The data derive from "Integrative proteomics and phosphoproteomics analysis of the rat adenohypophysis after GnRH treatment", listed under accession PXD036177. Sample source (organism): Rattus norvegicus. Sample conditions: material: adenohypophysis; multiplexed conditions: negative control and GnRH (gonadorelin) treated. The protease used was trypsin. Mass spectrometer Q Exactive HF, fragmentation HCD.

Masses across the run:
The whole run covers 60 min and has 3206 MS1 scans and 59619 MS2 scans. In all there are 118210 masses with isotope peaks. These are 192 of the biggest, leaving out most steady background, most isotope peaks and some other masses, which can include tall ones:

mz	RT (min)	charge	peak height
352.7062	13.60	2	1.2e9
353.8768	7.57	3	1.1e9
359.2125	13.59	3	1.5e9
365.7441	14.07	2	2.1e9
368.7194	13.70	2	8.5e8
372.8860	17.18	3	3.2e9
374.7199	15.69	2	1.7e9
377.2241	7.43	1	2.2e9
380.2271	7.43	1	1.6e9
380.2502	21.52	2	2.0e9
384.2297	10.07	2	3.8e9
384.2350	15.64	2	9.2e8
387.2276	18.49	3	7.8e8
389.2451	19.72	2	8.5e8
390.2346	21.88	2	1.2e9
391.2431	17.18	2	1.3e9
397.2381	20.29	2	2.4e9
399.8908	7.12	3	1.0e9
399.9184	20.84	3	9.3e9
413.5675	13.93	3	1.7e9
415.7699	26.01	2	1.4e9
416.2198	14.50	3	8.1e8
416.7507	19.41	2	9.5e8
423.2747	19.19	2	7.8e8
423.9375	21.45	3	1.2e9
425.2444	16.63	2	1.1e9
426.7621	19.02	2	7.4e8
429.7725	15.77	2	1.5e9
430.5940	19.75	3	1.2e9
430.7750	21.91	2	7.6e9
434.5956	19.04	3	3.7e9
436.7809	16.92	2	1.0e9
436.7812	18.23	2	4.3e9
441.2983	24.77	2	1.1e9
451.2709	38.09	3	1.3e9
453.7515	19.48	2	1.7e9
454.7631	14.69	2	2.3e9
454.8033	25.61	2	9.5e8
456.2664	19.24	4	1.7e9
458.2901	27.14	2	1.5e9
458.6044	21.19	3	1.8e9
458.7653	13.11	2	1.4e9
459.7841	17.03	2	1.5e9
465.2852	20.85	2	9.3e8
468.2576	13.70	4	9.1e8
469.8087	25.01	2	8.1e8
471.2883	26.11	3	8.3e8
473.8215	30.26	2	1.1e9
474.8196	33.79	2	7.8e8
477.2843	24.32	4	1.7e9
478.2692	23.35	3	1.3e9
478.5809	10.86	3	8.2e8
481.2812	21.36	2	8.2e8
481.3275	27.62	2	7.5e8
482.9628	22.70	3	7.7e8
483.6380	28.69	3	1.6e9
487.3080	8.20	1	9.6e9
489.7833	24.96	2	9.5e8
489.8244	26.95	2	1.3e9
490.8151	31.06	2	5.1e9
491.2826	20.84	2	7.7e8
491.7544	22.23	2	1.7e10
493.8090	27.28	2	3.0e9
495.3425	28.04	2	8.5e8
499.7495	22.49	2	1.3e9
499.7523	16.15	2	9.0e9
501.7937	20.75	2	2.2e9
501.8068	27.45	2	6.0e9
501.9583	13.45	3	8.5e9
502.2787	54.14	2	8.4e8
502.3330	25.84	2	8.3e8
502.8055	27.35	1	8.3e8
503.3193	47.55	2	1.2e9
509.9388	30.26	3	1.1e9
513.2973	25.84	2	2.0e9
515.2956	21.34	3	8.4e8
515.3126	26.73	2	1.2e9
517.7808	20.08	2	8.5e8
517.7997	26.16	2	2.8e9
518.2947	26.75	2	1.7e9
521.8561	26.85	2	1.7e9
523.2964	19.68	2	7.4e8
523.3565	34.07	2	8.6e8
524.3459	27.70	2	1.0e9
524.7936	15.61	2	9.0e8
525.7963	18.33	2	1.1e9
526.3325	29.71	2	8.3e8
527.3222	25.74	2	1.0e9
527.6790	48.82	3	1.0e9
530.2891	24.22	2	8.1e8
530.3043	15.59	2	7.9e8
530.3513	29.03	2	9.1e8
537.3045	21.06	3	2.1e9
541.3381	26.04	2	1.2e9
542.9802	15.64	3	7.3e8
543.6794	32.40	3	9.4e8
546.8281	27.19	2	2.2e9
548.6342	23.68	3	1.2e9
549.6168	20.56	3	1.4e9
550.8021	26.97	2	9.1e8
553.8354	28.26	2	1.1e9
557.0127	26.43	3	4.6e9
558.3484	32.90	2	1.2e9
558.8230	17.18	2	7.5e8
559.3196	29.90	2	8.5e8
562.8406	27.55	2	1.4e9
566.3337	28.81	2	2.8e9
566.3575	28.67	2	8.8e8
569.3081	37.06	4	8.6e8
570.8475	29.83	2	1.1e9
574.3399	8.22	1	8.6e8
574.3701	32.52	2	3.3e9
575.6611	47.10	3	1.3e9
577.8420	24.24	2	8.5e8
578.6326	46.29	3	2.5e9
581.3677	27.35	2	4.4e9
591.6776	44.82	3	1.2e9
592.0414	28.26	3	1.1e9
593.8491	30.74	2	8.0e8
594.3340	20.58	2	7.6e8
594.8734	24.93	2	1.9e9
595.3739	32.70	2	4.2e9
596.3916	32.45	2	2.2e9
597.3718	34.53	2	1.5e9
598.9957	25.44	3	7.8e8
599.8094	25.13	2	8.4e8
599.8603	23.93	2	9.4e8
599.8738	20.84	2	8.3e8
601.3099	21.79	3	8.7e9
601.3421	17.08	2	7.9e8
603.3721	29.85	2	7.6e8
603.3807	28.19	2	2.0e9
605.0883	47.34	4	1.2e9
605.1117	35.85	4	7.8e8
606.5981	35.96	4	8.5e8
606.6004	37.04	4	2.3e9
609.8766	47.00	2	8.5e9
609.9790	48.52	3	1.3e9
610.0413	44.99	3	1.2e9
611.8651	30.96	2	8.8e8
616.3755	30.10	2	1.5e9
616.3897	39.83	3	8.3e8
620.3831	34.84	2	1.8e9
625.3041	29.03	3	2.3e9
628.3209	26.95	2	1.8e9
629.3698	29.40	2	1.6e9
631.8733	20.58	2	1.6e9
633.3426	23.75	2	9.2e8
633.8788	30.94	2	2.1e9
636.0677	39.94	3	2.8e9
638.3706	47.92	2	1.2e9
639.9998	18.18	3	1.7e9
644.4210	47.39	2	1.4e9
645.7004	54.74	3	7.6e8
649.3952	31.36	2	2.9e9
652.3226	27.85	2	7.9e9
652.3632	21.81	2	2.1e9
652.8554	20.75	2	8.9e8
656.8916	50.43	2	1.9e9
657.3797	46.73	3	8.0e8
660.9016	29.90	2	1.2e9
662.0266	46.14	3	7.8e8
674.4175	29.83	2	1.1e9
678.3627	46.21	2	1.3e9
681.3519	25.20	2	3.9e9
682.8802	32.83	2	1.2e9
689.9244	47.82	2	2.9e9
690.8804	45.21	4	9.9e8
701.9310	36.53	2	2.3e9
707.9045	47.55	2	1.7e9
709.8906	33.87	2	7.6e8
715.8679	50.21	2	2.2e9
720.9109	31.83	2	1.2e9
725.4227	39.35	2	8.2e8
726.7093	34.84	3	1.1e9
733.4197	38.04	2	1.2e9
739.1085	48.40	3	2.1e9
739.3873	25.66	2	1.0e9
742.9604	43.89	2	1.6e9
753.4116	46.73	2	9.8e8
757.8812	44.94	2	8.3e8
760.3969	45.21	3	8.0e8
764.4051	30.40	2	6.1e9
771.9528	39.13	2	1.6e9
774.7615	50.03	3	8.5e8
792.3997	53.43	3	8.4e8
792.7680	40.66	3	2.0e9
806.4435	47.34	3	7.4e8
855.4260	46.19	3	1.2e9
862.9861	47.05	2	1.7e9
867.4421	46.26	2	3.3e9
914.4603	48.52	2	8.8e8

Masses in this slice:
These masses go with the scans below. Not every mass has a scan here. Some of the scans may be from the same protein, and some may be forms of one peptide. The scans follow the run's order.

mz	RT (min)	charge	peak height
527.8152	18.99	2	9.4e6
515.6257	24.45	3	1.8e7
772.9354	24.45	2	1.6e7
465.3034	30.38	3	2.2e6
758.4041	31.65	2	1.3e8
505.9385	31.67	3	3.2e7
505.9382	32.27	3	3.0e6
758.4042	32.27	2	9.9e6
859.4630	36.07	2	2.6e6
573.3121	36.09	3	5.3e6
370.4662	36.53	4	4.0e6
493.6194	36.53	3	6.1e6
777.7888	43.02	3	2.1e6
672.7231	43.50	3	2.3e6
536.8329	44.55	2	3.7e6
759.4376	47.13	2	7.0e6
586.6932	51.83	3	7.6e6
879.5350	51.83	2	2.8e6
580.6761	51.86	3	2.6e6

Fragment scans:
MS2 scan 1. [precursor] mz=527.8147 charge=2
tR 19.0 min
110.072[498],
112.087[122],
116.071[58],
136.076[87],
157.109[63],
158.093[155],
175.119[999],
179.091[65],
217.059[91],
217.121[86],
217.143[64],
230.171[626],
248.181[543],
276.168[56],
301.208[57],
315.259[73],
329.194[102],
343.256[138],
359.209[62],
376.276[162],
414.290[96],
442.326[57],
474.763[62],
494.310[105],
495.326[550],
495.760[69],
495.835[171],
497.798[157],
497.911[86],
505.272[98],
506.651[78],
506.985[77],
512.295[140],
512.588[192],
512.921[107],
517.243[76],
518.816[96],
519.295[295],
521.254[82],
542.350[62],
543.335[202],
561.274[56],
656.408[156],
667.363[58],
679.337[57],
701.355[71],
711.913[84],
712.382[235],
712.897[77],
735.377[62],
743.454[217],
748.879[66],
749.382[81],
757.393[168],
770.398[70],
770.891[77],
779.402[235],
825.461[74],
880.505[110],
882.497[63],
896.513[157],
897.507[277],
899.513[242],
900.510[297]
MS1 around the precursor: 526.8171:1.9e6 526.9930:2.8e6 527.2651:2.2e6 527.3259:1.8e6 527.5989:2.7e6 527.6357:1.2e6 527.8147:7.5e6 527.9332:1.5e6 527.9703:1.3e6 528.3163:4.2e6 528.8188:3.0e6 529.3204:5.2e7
Hits:
#1 [TMT6plex]-LAEISHR (0.95)
Protein: Dedicator of cytokinesis 7 (Dock7, A0A8I6ACL2)
Interpreted peaks: imm(H) = 110.072, imm(R-NH3) = 112.087, y1-H2O = 157.109, y1-NH3 = 158.093, y1 = 175.119, cleaved tag = 230.171, a1 = 315.259, b1 = 343.256, b2 = 414.290, y4 = 512.295, parent-H2O(2+) = 518.816, parent-NH3(2+) = 519.295, b3 = 543.335, b4 = 656.408, y6 = 712.382, b5 = 743.454, b6 = 880.505

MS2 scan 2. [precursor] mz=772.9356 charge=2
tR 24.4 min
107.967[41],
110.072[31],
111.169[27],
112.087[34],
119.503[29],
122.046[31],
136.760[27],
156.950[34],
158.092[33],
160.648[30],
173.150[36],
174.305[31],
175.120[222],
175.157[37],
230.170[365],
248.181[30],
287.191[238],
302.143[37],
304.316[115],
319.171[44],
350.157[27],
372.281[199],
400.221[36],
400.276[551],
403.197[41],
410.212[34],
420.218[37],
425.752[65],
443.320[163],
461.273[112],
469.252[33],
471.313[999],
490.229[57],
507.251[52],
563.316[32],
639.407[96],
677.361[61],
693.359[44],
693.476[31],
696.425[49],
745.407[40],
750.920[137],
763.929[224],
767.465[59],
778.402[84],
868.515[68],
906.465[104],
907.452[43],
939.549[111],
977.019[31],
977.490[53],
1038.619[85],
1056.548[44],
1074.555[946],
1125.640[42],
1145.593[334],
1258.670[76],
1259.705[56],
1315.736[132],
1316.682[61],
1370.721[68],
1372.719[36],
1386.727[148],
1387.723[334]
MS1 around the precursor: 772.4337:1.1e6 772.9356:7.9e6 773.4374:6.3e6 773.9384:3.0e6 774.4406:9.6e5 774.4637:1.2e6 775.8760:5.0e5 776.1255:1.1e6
Hits:
#1 [TMT6plex]-GLAPAGATAVSTGSR (0.99)
Protein: PNMA family member 8B (Pnma8b, D3ZQN3)
Interpreted peaks: imm(R-NH3) = 112.087, y1-NH3 = 158.092, y1 = 175.120, cleaved tag = 230.170, b1 = 287.191, y3-NH3 = 302.143, y3 = 319.171, a2 = 372.281, b2 = 400.276, y4-NH3 = 403.197, y4 = 420.218, a3 = 443.320, b3 = 471.313, y5-NH3 = 490.229, y5 = 507.251, b5 = 639.407, y7 = 677.361, b6 = 696.425, parent-H2O(2+) = 763.929, b7 = 767.465, y8 = 778.402, b8 = 868.515, y10 = 906.465, b9 = 939.549, y11 = 977.490, b10 = 1038.619, y12-H2O = 1056.548, y12 = 1074.555, b11 = 1125.640, y13 = 1145.593, y14 = 1258.670, b14 = 1370.721

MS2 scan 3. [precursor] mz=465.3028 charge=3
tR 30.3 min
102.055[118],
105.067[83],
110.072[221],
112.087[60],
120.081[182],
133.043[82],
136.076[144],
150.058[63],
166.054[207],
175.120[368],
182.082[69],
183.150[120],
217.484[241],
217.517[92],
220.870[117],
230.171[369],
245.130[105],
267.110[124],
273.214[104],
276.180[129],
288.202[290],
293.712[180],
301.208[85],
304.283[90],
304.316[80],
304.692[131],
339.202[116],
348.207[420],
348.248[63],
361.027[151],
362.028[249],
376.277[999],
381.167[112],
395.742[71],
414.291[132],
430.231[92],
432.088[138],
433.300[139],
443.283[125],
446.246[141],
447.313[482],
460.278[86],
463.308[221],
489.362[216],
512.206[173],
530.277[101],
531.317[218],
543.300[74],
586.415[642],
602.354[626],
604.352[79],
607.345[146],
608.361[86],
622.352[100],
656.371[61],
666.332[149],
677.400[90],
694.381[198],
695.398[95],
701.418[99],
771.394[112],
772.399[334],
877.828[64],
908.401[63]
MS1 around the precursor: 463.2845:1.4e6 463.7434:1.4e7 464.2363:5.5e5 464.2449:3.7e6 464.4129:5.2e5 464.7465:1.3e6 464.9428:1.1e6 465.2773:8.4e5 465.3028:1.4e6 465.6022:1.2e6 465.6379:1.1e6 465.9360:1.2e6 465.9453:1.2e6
Hits:
#1 [TMT6plex]-AIHGSLPIK[TMT6plex] (0.99)
Protein: Pre-mRNA-processing factor 39 (Prpf39, D4A5S9)
Interpreted peaks: imm(H) = 110.072, cleaved tag = 230.171, a1 = 273.214, b3(2+) = 276.180, y3(2+) = 293.712, b1 = 301.208, b4(2+) = 304.692, b5-H2O(2+) = 339.202, b5(2+) = 348.207, y1 = 376.277, b6-H2O(2+) = 395.742, b2 = 414.291, y2 = 489.362, y3 = 586.415, b5-H2O = 677.400
Likely also present: [TMT6plex]-MVAAVSC[Carbamidomethyl]AK[TMT6plex]/3 at m/z 465.60, with y2 = 447.313, b2 = 460.278, b3 = 531.317, b4 = 602.354, y3 = 607.345, y4 = 694.381

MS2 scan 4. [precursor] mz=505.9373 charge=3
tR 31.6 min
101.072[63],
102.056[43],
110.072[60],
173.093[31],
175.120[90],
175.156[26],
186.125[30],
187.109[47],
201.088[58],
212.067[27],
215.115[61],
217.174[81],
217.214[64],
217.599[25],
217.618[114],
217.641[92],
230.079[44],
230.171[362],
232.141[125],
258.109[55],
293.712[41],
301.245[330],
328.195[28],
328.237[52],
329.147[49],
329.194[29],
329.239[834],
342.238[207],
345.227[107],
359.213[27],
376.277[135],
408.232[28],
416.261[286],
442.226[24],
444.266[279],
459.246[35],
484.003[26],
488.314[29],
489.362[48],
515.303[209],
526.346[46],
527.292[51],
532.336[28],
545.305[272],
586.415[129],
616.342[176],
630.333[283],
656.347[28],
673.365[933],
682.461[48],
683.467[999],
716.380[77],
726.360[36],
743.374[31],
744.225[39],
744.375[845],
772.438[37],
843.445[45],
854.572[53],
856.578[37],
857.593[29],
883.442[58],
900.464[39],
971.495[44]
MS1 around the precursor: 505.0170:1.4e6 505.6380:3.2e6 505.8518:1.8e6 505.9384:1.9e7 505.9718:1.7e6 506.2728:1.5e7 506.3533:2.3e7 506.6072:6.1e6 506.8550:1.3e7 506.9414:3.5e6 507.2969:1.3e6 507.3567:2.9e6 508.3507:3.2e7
Hits:
#1 [TMT6plex]-VN[Deamidated]ADNVGAEALGR (0.99)
Protein: Hemoglobin subunit beta-2 (P11517) (or a close relative)
Interpreted peaks: imm(E) = 102.056, AE-CO internal = 173.093, y1 = 175.120, AE internal = 201.088, y2-NH3 = 215.115, DN internal = 230.079, cleaved tag = 230.171, y2 = 232.141, GAE internal = 258.109, a1 = 301.245, y3-NH3 = 328.195, DNV internal = 329.147, b1 = 329.239, y3 = 345.227, y4 = 416.261, b2 = 444.266, b3 = 515.303, y5-H2O = 527.292, y5 = 545.305, y6 = 616.342, b4 = 630.333, y7 = 673.365, a5 = 716.380, b5-H2O = 726.360, b5 = 744.375, y8 = 772.438, b6 = 843.445, b7-NH3 = 883.442, b7 = 900.464, b8 = 971.495

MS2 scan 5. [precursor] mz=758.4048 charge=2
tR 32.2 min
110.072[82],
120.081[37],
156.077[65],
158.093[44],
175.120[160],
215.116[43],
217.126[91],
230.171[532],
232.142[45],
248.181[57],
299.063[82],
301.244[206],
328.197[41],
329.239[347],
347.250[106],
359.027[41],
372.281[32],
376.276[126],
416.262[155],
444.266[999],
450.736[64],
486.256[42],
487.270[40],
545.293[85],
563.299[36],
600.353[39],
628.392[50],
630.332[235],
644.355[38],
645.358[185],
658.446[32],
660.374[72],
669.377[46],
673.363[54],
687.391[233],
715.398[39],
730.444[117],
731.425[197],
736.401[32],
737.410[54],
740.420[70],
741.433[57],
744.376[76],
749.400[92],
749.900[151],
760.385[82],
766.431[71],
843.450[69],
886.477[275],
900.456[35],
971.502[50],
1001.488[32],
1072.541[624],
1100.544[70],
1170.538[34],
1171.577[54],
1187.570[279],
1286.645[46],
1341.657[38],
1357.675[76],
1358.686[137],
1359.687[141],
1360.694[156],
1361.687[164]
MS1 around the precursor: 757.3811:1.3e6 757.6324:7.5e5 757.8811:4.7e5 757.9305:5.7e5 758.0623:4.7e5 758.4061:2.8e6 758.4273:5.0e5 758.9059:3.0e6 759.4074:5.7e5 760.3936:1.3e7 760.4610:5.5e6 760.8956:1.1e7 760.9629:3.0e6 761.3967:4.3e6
The same neutral mass as scan 4, at another charge. The peaks in common include scan 4's b5, b6, b7, b8, y1, y2, y4 and y7.
Hits:
#1 [TMT6plex]-VN[Deamidated]ADNVGAEALGR (0.99)
Protein: Hemoglobin subunit beta-2 (P11517) (or a close relative)
Interpreted peaks: y1-NH3 = 158.093, y1 = 175.120, y2-NH3 = 215.116, cleaved tag = 230.171, y2 = 232.142, a1 = 301.244, y3-NH3 = 328.197, b1 = 329.239, y4 = 416.262, b2 = 444.266, b4 = 630.332, y7 = 673.363, b5 = 744.376, parent-H2O(2+) = 749.400, parent-H2O(2+)+i = 749.900, b6 = 843.450, y9 = 886.477, b7 = 900.456, b8 = 971.502, y11 = 1072.541, b9 = 1100.544, y12-NH3 = 1170.538, b10 = 1171.577, y12 = 1187.570

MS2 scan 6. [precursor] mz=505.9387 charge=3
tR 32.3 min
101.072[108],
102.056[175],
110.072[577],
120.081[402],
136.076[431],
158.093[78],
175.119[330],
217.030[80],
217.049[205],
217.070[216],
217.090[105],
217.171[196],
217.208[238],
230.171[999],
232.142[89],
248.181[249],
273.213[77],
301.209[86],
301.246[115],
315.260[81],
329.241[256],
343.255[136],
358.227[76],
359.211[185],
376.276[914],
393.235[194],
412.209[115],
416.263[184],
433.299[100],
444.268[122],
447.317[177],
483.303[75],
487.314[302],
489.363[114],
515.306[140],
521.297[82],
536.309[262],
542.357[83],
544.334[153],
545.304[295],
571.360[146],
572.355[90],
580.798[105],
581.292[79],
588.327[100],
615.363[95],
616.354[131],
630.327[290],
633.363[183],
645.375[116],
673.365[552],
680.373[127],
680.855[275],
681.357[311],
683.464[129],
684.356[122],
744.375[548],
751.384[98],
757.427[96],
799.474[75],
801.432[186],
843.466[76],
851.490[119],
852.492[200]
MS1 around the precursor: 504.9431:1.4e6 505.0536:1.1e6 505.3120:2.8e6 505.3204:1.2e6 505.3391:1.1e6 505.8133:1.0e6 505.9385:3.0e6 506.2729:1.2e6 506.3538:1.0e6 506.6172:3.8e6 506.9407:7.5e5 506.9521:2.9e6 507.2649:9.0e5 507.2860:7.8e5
The same neutral mass as scan 5, at another charge and at about the same time. Recurring here: scan 5's b1, b2, b4, b5, y1, y2, y4 and y7.
Hits:
#1 [TMT6plex]-VN[Deamidated]ADNVGAEALGR (0.99)
Protein: Hemoglobin subunit beta-2 (P11517) (or a close relative)
Interpreted peaks: imm(E) = 102.056, y1-NH3 = 158.093, y1 = 175.119, cleaved tag = 230.171, y2 = 232.142, a1 = 301.246, b1 = 329.241, y4 = 416.263, b2 = 444.268, a3 = 487.314, b3 = 515.306, y5 = 545.304, b4 = 630.327, y7 = 673.365, b5 = 744.375

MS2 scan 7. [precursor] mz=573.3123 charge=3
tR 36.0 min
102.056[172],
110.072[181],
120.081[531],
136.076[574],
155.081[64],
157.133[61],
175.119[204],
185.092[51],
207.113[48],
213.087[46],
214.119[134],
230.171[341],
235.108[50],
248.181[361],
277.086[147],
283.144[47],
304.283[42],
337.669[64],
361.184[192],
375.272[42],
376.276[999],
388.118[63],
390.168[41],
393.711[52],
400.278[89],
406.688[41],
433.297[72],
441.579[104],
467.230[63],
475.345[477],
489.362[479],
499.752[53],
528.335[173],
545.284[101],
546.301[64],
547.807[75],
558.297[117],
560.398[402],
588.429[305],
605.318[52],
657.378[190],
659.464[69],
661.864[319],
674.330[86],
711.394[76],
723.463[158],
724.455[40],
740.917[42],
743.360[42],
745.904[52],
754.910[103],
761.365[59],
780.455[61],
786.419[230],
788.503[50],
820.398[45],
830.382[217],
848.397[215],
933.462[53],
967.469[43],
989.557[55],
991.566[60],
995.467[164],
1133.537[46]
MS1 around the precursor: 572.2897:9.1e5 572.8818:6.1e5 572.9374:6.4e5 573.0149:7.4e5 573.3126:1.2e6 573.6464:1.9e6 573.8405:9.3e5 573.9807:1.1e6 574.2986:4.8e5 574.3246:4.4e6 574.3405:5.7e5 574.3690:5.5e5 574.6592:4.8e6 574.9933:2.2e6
Hits:
#1 [TMT6plex]-SNNESSFYAIK[TMT6plex] (0.99)
Protein: Pre-mRNA-processing factor 39 (Prpf39, D4A5S9)
Interpreted peaks: imm(E) = 102.056, imm(F) = 120.081, imm(Y) = 136.076, SF-CO internal = 207.113, cleaved tag = 230.171, SF internal = 235.108, y1 = 376.276, y2 = 489.362, b3 = 545.284, y3 = 560.398, b4 = 674.330, y4 = 723.463, b5-H2O = 743.360, b5 = 761.365, a6 = 820.398, b6-H2O = 830.382, b6 = 848.397, a7 = 967.469, b7 = 995.467

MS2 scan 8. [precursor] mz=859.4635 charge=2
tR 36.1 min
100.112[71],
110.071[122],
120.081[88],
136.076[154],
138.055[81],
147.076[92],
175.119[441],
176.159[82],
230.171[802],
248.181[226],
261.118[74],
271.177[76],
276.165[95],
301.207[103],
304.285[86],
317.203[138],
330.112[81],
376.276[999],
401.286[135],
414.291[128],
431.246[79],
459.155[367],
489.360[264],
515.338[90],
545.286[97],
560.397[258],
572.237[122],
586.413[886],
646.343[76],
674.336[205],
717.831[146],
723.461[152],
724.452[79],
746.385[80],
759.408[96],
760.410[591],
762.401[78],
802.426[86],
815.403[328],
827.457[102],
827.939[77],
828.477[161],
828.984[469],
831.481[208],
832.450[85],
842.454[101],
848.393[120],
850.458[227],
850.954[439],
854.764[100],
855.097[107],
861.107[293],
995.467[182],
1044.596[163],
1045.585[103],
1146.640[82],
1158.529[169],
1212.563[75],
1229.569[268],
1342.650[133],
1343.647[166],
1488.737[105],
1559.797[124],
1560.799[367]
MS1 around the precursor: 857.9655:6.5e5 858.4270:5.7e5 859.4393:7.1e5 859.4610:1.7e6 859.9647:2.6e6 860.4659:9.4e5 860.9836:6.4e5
Same neutral mass as scan 7, in a different charge state and at about the same time. Shared peaks include scan 7's b3, b4, b6, b7, y1, y2, y3 and y4.
Hits:
#1 [TMT6plex]-SNNESSFYAIK[TMT6plex] (0.99)
Protein: Pre-mRNA-processing factor 39 (Prpf39, D4A5S9)
Interpreted peaks: imm(F) = 120.081, imm(Y) = 136.076, cleaved tag = 230.171, b1 = 317.203, y1 = 376.276, b2 = 431.246, y2 = 489.360, b3 = 545.286, y3 = 560.397, b4 = 674.336, y4 = 723.461, b6 = 848.393, parent-H2O(2+) = 850.458, parent-NH3(2+) = 850.954, b7 = 995.467, y7 = 1044.596, b8 = 1158.529, b9 = 1229.569, b10 = 1342.650, b10+i = 1343.647

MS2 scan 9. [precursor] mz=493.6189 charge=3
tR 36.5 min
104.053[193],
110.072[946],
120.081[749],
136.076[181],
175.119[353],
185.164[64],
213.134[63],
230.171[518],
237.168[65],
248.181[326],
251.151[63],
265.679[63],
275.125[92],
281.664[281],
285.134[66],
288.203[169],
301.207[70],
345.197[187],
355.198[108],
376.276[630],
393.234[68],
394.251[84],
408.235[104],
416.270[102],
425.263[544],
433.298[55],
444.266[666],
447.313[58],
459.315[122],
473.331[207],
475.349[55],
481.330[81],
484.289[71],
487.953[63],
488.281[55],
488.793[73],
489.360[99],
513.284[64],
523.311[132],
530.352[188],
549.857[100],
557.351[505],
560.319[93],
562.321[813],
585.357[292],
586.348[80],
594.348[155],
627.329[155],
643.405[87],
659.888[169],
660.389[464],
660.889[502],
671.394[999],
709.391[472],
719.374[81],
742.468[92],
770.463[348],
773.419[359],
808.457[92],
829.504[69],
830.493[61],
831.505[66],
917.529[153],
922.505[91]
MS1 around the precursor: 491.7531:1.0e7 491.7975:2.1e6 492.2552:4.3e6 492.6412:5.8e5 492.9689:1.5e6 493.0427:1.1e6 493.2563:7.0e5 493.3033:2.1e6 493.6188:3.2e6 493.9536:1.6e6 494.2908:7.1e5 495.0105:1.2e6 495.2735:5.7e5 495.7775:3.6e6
Hits:
#1 [TMT6plex]-DVINVFHHLR (0.99)
Protein: Cyclin-L1 (Ccnl1, Q9R1Q2)
Interpreted peaks: imm(H) = 110.072, imm(F) = 120.081, y1 = 175.119, y3(2+) = 213.134, cleaved tag = 230.171, HL internal = 251.151, HH internal = 275.125, y4(2+) = 281.664, FH internal = 285.134, y2 = 288.203, b1 = 345.197, y5(2+) = 355.198, y3-NH3 = 408.235, a2 = 416.270, y3 = 425.263, b2 = 444.266, b3 = 557.351, y4 = 562.321, b4 = 671.394, y5 = 709.391, a5 = 742.468, b5 = 770.463, y6 = 808.457, b6 = 917.529, y7 = 922.505

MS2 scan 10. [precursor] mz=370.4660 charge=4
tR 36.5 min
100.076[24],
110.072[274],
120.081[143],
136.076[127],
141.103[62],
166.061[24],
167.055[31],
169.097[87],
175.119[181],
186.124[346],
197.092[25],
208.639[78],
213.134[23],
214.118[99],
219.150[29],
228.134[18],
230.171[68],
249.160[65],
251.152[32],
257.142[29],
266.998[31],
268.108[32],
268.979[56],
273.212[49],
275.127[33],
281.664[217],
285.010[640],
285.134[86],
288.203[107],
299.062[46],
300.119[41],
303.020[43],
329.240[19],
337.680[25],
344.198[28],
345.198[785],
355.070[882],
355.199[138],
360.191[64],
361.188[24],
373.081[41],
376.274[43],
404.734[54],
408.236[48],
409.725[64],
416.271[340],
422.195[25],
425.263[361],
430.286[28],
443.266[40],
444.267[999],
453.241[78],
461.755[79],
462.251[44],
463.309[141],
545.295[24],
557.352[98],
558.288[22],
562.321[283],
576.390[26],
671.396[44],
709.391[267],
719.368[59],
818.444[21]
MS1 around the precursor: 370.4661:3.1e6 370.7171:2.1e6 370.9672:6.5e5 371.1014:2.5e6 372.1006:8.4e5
Same neutral mass as scan 9, at another charge and at about the same time. The peaks in common include that scan's y1, y2, y3, y3(2+), y4, y4(2+), y5 and y5(2+).
Hits:
#1 [TMT6plex]-DVINVFHHLR (0.99)
Protein: Cyclin-L1 (Ccnl1, Q9R1Q2)
Interpreted peaks: imm(H) = 110.072, imm(F) = 120.081, y1 = 175.119, NV-CO internal = 186.124, y3(2+) = 213.134, NV internal = 214.118, IN internal = 228.134, cleaved tag = 230.171, HL internal = 251.152, FH-CO internal = 257.142, HH internal = 275.127, y4(2+) = 281.664, FH internal = 285.134, y2 = 288.203, b1 = 345.198, y5(2+) = 355.199, NVF internal = 361.188, y6(2+) = 404.734, y3-NH3 = 408.236, a2 = 416.271, FHH internal = 422.195, y3 = 425.263, b2 = 444.267, y7-NH3(2+) = 453.241, y7(2+) = 461.755, y4-NH3 = 545.295, b3 = 557.352, y4 = 562.321, b4 = 671.396, y5 = 709.391

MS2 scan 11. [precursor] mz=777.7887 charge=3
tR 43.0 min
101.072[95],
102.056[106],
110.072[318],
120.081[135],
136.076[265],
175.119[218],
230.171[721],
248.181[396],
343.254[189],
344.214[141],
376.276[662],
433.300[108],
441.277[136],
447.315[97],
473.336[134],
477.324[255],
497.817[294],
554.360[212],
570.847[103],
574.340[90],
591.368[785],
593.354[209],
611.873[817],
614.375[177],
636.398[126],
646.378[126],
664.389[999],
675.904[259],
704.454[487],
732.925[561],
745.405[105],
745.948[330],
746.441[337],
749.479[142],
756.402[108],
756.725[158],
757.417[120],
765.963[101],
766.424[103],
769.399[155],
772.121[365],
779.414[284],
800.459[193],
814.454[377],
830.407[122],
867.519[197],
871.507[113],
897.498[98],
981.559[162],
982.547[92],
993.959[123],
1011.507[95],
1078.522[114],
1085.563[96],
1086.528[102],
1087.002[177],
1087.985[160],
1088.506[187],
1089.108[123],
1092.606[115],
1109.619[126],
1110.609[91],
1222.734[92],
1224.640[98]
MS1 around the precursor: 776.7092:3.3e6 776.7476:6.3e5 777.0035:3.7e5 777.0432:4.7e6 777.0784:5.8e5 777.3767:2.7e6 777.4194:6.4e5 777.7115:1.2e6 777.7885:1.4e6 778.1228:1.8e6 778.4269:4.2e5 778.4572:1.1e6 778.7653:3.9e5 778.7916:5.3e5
Hits:
#1 [TMT6plex]-RTPSPLILDQNYINTK[TMT6plex] (0.99)
Protein: Cyclin-L1 (Ccnl1, Q9R1Q2)
Interpreted peaks: imm(Q) = 101.072, imm(Y) = 136.076, cleaved tag = 230.171, y4-NH3(2+) = 344.214, y1 = 376.276, b6(2+) = 441.277, y2 = 477.324, b7(2+) = 497.817, b8(2+) = 554.360, y3-NH3 = 574.340, y3 = 591.368, b9(2+) = 611.873, b10(2+) = 675.904, y4 = 704.454, b11(2+) = 732.925, parent-NH3(3+) = 772.121, b12(2+) = 814.454, y5 = 867.519, y6 = 981.559, y7 = 1109.619, b9 = 1222.734, y8 = 1224.640

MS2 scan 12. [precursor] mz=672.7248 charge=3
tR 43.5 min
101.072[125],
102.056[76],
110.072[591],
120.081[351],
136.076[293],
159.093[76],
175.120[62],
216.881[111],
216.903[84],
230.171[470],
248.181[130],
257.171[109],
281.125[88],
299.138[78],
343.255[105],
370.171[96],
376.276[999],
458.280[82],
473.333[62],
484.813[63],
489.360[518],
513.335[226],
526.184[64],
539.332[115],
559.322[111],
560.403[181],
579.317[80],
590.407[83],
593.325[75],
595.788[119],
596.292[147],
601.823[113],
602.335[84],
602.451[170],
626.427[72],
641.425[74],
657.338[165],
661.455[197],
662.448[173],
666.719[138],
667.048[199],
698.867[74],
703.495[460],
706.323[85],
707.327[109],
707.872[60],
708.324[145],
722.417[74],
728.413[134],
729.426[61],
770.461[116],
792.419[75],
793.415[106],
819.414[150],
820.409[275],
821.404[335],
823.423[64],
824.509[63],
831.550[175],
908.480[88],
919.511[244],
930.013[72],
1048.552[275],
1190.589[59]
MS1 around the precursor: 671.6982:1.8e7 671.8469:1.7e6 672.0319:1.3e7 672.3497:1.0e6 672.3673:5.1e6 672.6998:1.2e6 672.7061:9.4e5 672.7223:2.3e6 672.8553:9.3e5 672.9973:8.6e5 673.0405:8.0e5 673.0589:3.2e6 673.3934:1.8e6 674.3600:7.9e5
Hits:
#1 [TMT6plex]-LLNAYDEHQTLLK[TMT6plex] (0.99)
Protein: Pre-mRNA-processing factor 39 (Prpf39, D4A5S9)
Interpreted peaks: imm(Q) = 101.072, imm(E) = 102.056, imm(H) = 110.072, imm(Y) = 136.076, cleaved tag = 230.171, b1 = 343.255, y1 = 376.276, y6(2+) = 484.813, y2 = 489.360, y3 = 602.451, b4 = 641.425, b9(2+) = 657.338, parent-H2O(3+) = 666.719, parent-NH3(3+) = 667.048, b10-H2O(2+) = 698.867, y4 = 703.495, b10(2+) = 707.872, y5 = 831.550, b6 = 919.511, b7 = 1048.552

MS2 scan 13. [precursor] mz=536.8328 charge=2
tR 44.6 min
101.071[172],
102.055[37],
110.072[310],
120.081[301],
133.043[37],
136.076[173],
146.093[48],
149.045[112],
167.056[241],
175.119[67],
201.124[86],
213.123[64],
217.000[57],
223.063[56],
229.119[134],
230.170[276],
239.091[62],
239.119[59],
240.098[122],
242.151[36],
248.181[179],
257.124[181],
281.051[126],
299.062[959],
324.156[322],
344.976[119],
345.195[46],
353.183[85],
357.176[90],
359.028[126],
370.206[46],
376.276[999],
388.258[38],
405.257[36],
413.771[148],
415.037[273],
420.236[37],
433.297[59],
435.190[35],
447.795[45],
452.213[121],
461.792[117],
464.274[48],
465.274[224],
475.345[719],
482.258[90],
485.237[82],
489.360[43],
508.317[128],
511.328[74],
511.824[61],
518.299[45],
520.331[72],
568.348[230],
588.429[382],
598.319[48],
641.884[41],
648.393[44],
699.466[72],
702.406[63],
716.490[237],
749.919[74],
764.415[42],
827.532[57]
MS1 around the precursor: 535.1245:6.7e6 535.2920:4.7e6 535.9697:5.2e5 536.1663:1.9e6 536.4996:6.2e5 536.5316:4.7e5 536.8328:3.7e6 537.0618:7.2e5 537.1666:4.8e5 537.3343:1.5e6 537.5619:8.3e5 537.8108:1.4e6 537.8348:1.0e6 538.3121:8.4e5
Hits:
#1 [Acetyl]-VSQVQIK[TMT6plex] (0.20)
#2 [Acetyl]-VSQQVIK[TMT6plex] (0.20)
These differ by one swap of neighbours.
Protein: Polycystin-1-like protein 1 (Pkd1l1, F1M1X0), if the peptide is right
Interpreted peaks, assuming the first: imm(Q) = 101.071, a2 = 201.124, b2 = 229.119, cleaved tag = 230.170, b3 = 357.176, y1 = 376.276, y2 = 489.360, y4-NH3 = 699.466, y4 = 716.490

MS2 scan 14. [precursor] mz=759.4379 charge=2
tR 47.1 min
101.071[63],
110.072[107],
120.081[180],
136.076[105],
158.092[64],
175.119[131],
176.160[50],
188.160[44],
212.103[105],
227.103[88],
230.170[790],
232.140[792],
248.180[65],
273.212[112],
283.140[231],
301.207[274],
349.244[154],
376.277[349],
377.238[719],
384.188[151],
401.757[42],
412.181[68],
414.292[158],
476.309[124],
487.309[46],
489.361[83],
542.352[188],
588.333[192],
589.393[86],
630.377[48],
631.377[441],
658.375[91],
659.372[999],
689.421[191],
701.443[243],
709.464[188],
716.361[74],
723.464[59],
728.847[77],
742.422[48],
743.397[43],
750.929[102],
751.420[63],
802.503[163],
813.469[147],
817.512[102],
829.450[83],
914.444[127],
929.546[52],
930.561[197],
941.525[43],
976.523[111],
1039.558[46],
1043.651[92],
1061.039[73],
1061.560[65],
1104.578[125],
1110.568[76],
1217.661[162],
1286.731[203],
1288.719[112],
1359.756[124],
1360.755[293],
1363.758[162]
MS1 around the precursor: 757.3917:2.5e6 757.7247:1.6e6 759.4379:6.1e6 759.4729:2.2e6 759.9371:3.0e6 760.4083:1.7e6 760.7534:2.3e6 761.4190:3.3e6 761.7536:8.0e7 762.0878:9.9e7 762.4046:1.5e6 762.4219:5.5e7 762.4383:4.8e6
Hits:
#1 [TMT6plex]-ALQFLQLQDGR (0.99)
Protein: Phosphatidylinositol-glycan-specific phospholipase D (Gpld1, Q8R2H5)
Interpreted peaks: imm(Q) = 101.071, imm(F) = 120.081, y1-NH3 = 158.092, y1 = 175.119, cleaved tag = 230.170, y2 = 232.140, a1 = 273.212, b1 = 301.207, b2 = 414.292, b3 = 542.352, b4 = 689.421, parent-NH3(2+) = 750.929, b5 = 802.503, y7 = 829.450, b6 = 930.561, y8 = 976.523, b7 = 1043.651, y9 = 1104.578, y10 = 1217.661, b9 = 1286.731

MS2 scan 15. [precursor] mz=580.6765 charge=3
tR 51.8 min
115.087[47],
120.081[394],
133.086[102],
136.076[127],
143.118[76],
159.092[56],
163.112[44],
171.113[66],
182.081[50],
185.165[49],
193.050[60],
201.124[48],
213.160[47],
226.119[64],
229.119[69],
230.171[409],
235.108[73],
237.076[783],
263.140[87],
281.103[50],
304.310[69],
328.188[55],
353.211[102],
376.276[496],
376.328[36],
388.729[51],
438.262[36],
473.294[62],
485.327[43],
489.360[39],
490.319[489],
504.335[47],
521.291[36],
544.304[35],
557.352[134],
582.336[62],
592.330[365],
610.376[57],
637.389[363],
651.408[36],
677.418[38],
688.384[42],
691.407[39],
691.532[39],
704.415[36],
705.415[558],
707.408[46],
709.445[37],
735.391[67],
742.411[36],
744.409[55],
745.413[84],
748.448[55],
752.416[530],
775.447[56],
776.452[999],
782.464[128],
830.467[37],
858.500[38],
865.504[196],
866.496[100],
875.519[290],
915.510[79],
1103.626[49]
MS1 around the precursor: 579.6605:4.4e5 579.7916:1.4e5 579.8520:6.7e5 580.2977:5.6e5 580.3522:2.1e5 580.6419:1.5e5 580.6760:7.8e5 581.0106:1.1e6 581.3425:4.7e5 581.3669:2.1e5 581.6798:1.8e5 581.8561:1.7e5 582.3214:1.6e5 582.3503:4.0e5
Hits:
#1 [TMT6plex]-FGSALAVLDFNK[TMT6plex] (0.99)
Protein: Phosphatidylinositol-glycan-specific phospholipase D (Gpld1, Q8R2H5)
Interpreted peaks: imm(F) = 120.081, AV-CO internal = 143.118, AV internal = 171.113, VL-CO internal = 185.165, LD-CO internal = 201.124, VL internal = 213.160, LD internal = 229.119, cleaved tag = 230.171, VLD internal = 328.188, y1 = 376.276, y2-NH3 = 473.294, y2 = 490.319, b3 = 521.291, b4 = 592.330, y3 = 637.389, a5 = 677.418, b5 = 705.415, y4-NH3 = 735.391, y4 = 752.416, b6 = 776.452, y5 = 865.504, b7 = 875.519, b9 = 1103.626

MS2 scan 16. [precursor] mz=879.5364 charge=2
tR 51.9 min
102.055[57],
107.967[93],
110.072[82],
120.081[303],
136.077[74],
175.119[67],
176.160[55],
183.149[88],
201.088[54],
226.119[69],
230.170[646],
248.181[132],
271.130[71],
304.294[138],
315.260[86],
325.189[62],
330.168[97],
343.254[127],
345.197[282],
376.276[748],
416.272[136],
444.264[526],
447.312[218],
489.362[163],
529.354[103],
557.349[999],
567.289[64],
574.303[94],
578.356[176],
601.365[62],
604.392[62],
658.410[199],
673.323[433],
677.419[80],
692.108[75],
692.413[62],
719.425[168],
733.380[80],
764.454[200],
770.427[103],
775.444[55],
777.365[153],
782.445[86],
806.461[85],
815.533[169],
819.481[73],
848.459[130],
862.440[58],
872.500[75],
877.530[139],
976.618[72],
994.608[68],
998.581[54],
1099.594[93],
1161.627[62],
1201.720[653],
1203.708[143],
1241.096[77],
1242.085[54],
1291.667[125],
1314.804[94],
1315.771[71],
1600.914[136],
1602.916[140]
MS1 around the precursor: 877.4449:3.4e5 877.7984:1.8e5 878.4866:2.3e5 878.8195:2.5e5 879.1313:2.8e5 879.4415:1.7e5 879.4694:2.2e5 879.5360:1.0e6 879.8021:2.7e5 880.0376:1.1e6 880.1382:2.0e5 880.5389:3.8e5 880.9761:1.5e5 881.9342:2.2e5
Hits:
#1 [TMT6plex]-DVLPQVLSVMAK[TMT6plex] (0.99)
Protein: PNMA family member 8B (Pnma8b, D3ZQN3)
Interpreted peaks: PQ internal = 226.119, cleaved tag = 230.170, PQV internal = 325.189, b1 = 345.197, y1 = 376.276, a2 = 416.272, b2 = 444.264, y2 = 447.312, a3 = 529.354, b3 = 557.349, y3 = 578.356, y9(2+) = 601.365, y4 = 677.419, y5 = 764.454, y6 = 877.530, y7 = 976.618, b7 = 994.608, y9 = 1201.720, y10 = 1314.804

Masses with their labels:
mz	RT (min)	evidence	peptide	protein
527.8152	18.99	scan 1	[TMT6plex]-LAEISHR	Dock7
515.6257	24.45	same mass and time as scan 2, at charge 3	[TMT6plex]-GLAPAGATAVSTGSR	Pnma8b
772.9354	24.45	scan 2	[TMT6plex]-GLAPAGATAVSTGSR	Pnma8b
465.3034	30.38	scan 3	[TMT6plex]-AIHGSLPIK[TMT6plex]	Prpf39
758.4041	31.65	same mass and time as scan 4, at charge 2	[TMT6plex]-VN[Deamidated]ADNVGAEALGR	Hemoglobin subunit beta-2 (P11517) (or a close relative)
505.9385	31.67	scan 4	[TMT6plex]-VN[Deamidated]ADNVGAEALGR	Hemoglobin subunit beta-2 (P11517) (or a close relative)
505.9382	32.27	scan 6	[TMT6plex]-VN[Deamidated]ADNVGAEALGR	Hemoglobin subunit beta-2 (P11517) (or a close relative)
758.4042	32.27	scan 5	[TMT6plex]-VN[Deamidated]ADNVGAEALGR	Hemoglobin subunit beta-2 (P11517) (or a close relative)
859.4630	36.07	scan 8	[TMT6plex]-SNNESSFYAIK[TMT6plex]	Prpf39
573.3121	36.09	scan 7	[TMT6plex]-SNNESSFYAIK[TMT6plex]	Prpf39
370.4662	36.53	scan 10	[TMT6plex]-DVINVFHHLR	Ccnl1
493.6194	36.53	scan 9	[TMT6plex]-DVINVFHHLR	Ccnl1
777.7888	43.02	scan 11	[TMT6plex]-RTPSPLILDQNYINTK[TMT6plex]	Ccnl1
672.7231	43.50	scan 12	[TMT6plex]-LLNAYDEHQTLLK[TMT6plex]	Prpf39
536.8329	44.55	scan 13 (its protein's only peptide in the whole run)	[Acetyl]-VSQVQIK[TMT6plex] (only a guess)	Pkd1l1, if the peptide is right (rests on one peptide)
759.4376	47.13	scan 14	[TMT6plex]-ALQFLQLQDGR	Gpld1
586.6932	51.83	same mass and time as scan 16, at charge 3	[TMT6plex]-DVLPQVLSVMAK[TMT6plex]	Pnma8b
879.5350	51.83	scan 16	[TMT6plex]-DVLPQVLSVMAK[TMT6plex]	Pnma8b
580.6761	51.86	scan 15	[TMT6plex]-FGSALAVLDFNK[TMT6plex]	Gpld1

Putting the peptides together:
- Scans 2 and 16: 2 peptides of PNMA family member 8B (Pnma8b, D3ZQN3). These scans cover residues 394-405 and 572-586 of its 667 residues.
- Scans 3, 7, 8 and 12: 3 peptides of Pre-mRNA-processing factor 39 (Prpf39, D4A5S9). These scans cover residues 484-494, 553-561 and 584-596 of its 664 residues.
- Scans 9, 10 and 11: 2 peptides of Cyclin-L1 (Ccnl1, Q9R1Q2). These scans cover residues 149-158 and 164-179 of its 527 residues.
- Scans 14 and 15: 2 peptides of Phosphatidylinositol-glycan-specific phospholipase D (Gpld1, Q8R2H5). These scans cover residues 36-46 and 451-462 of its 843 residues.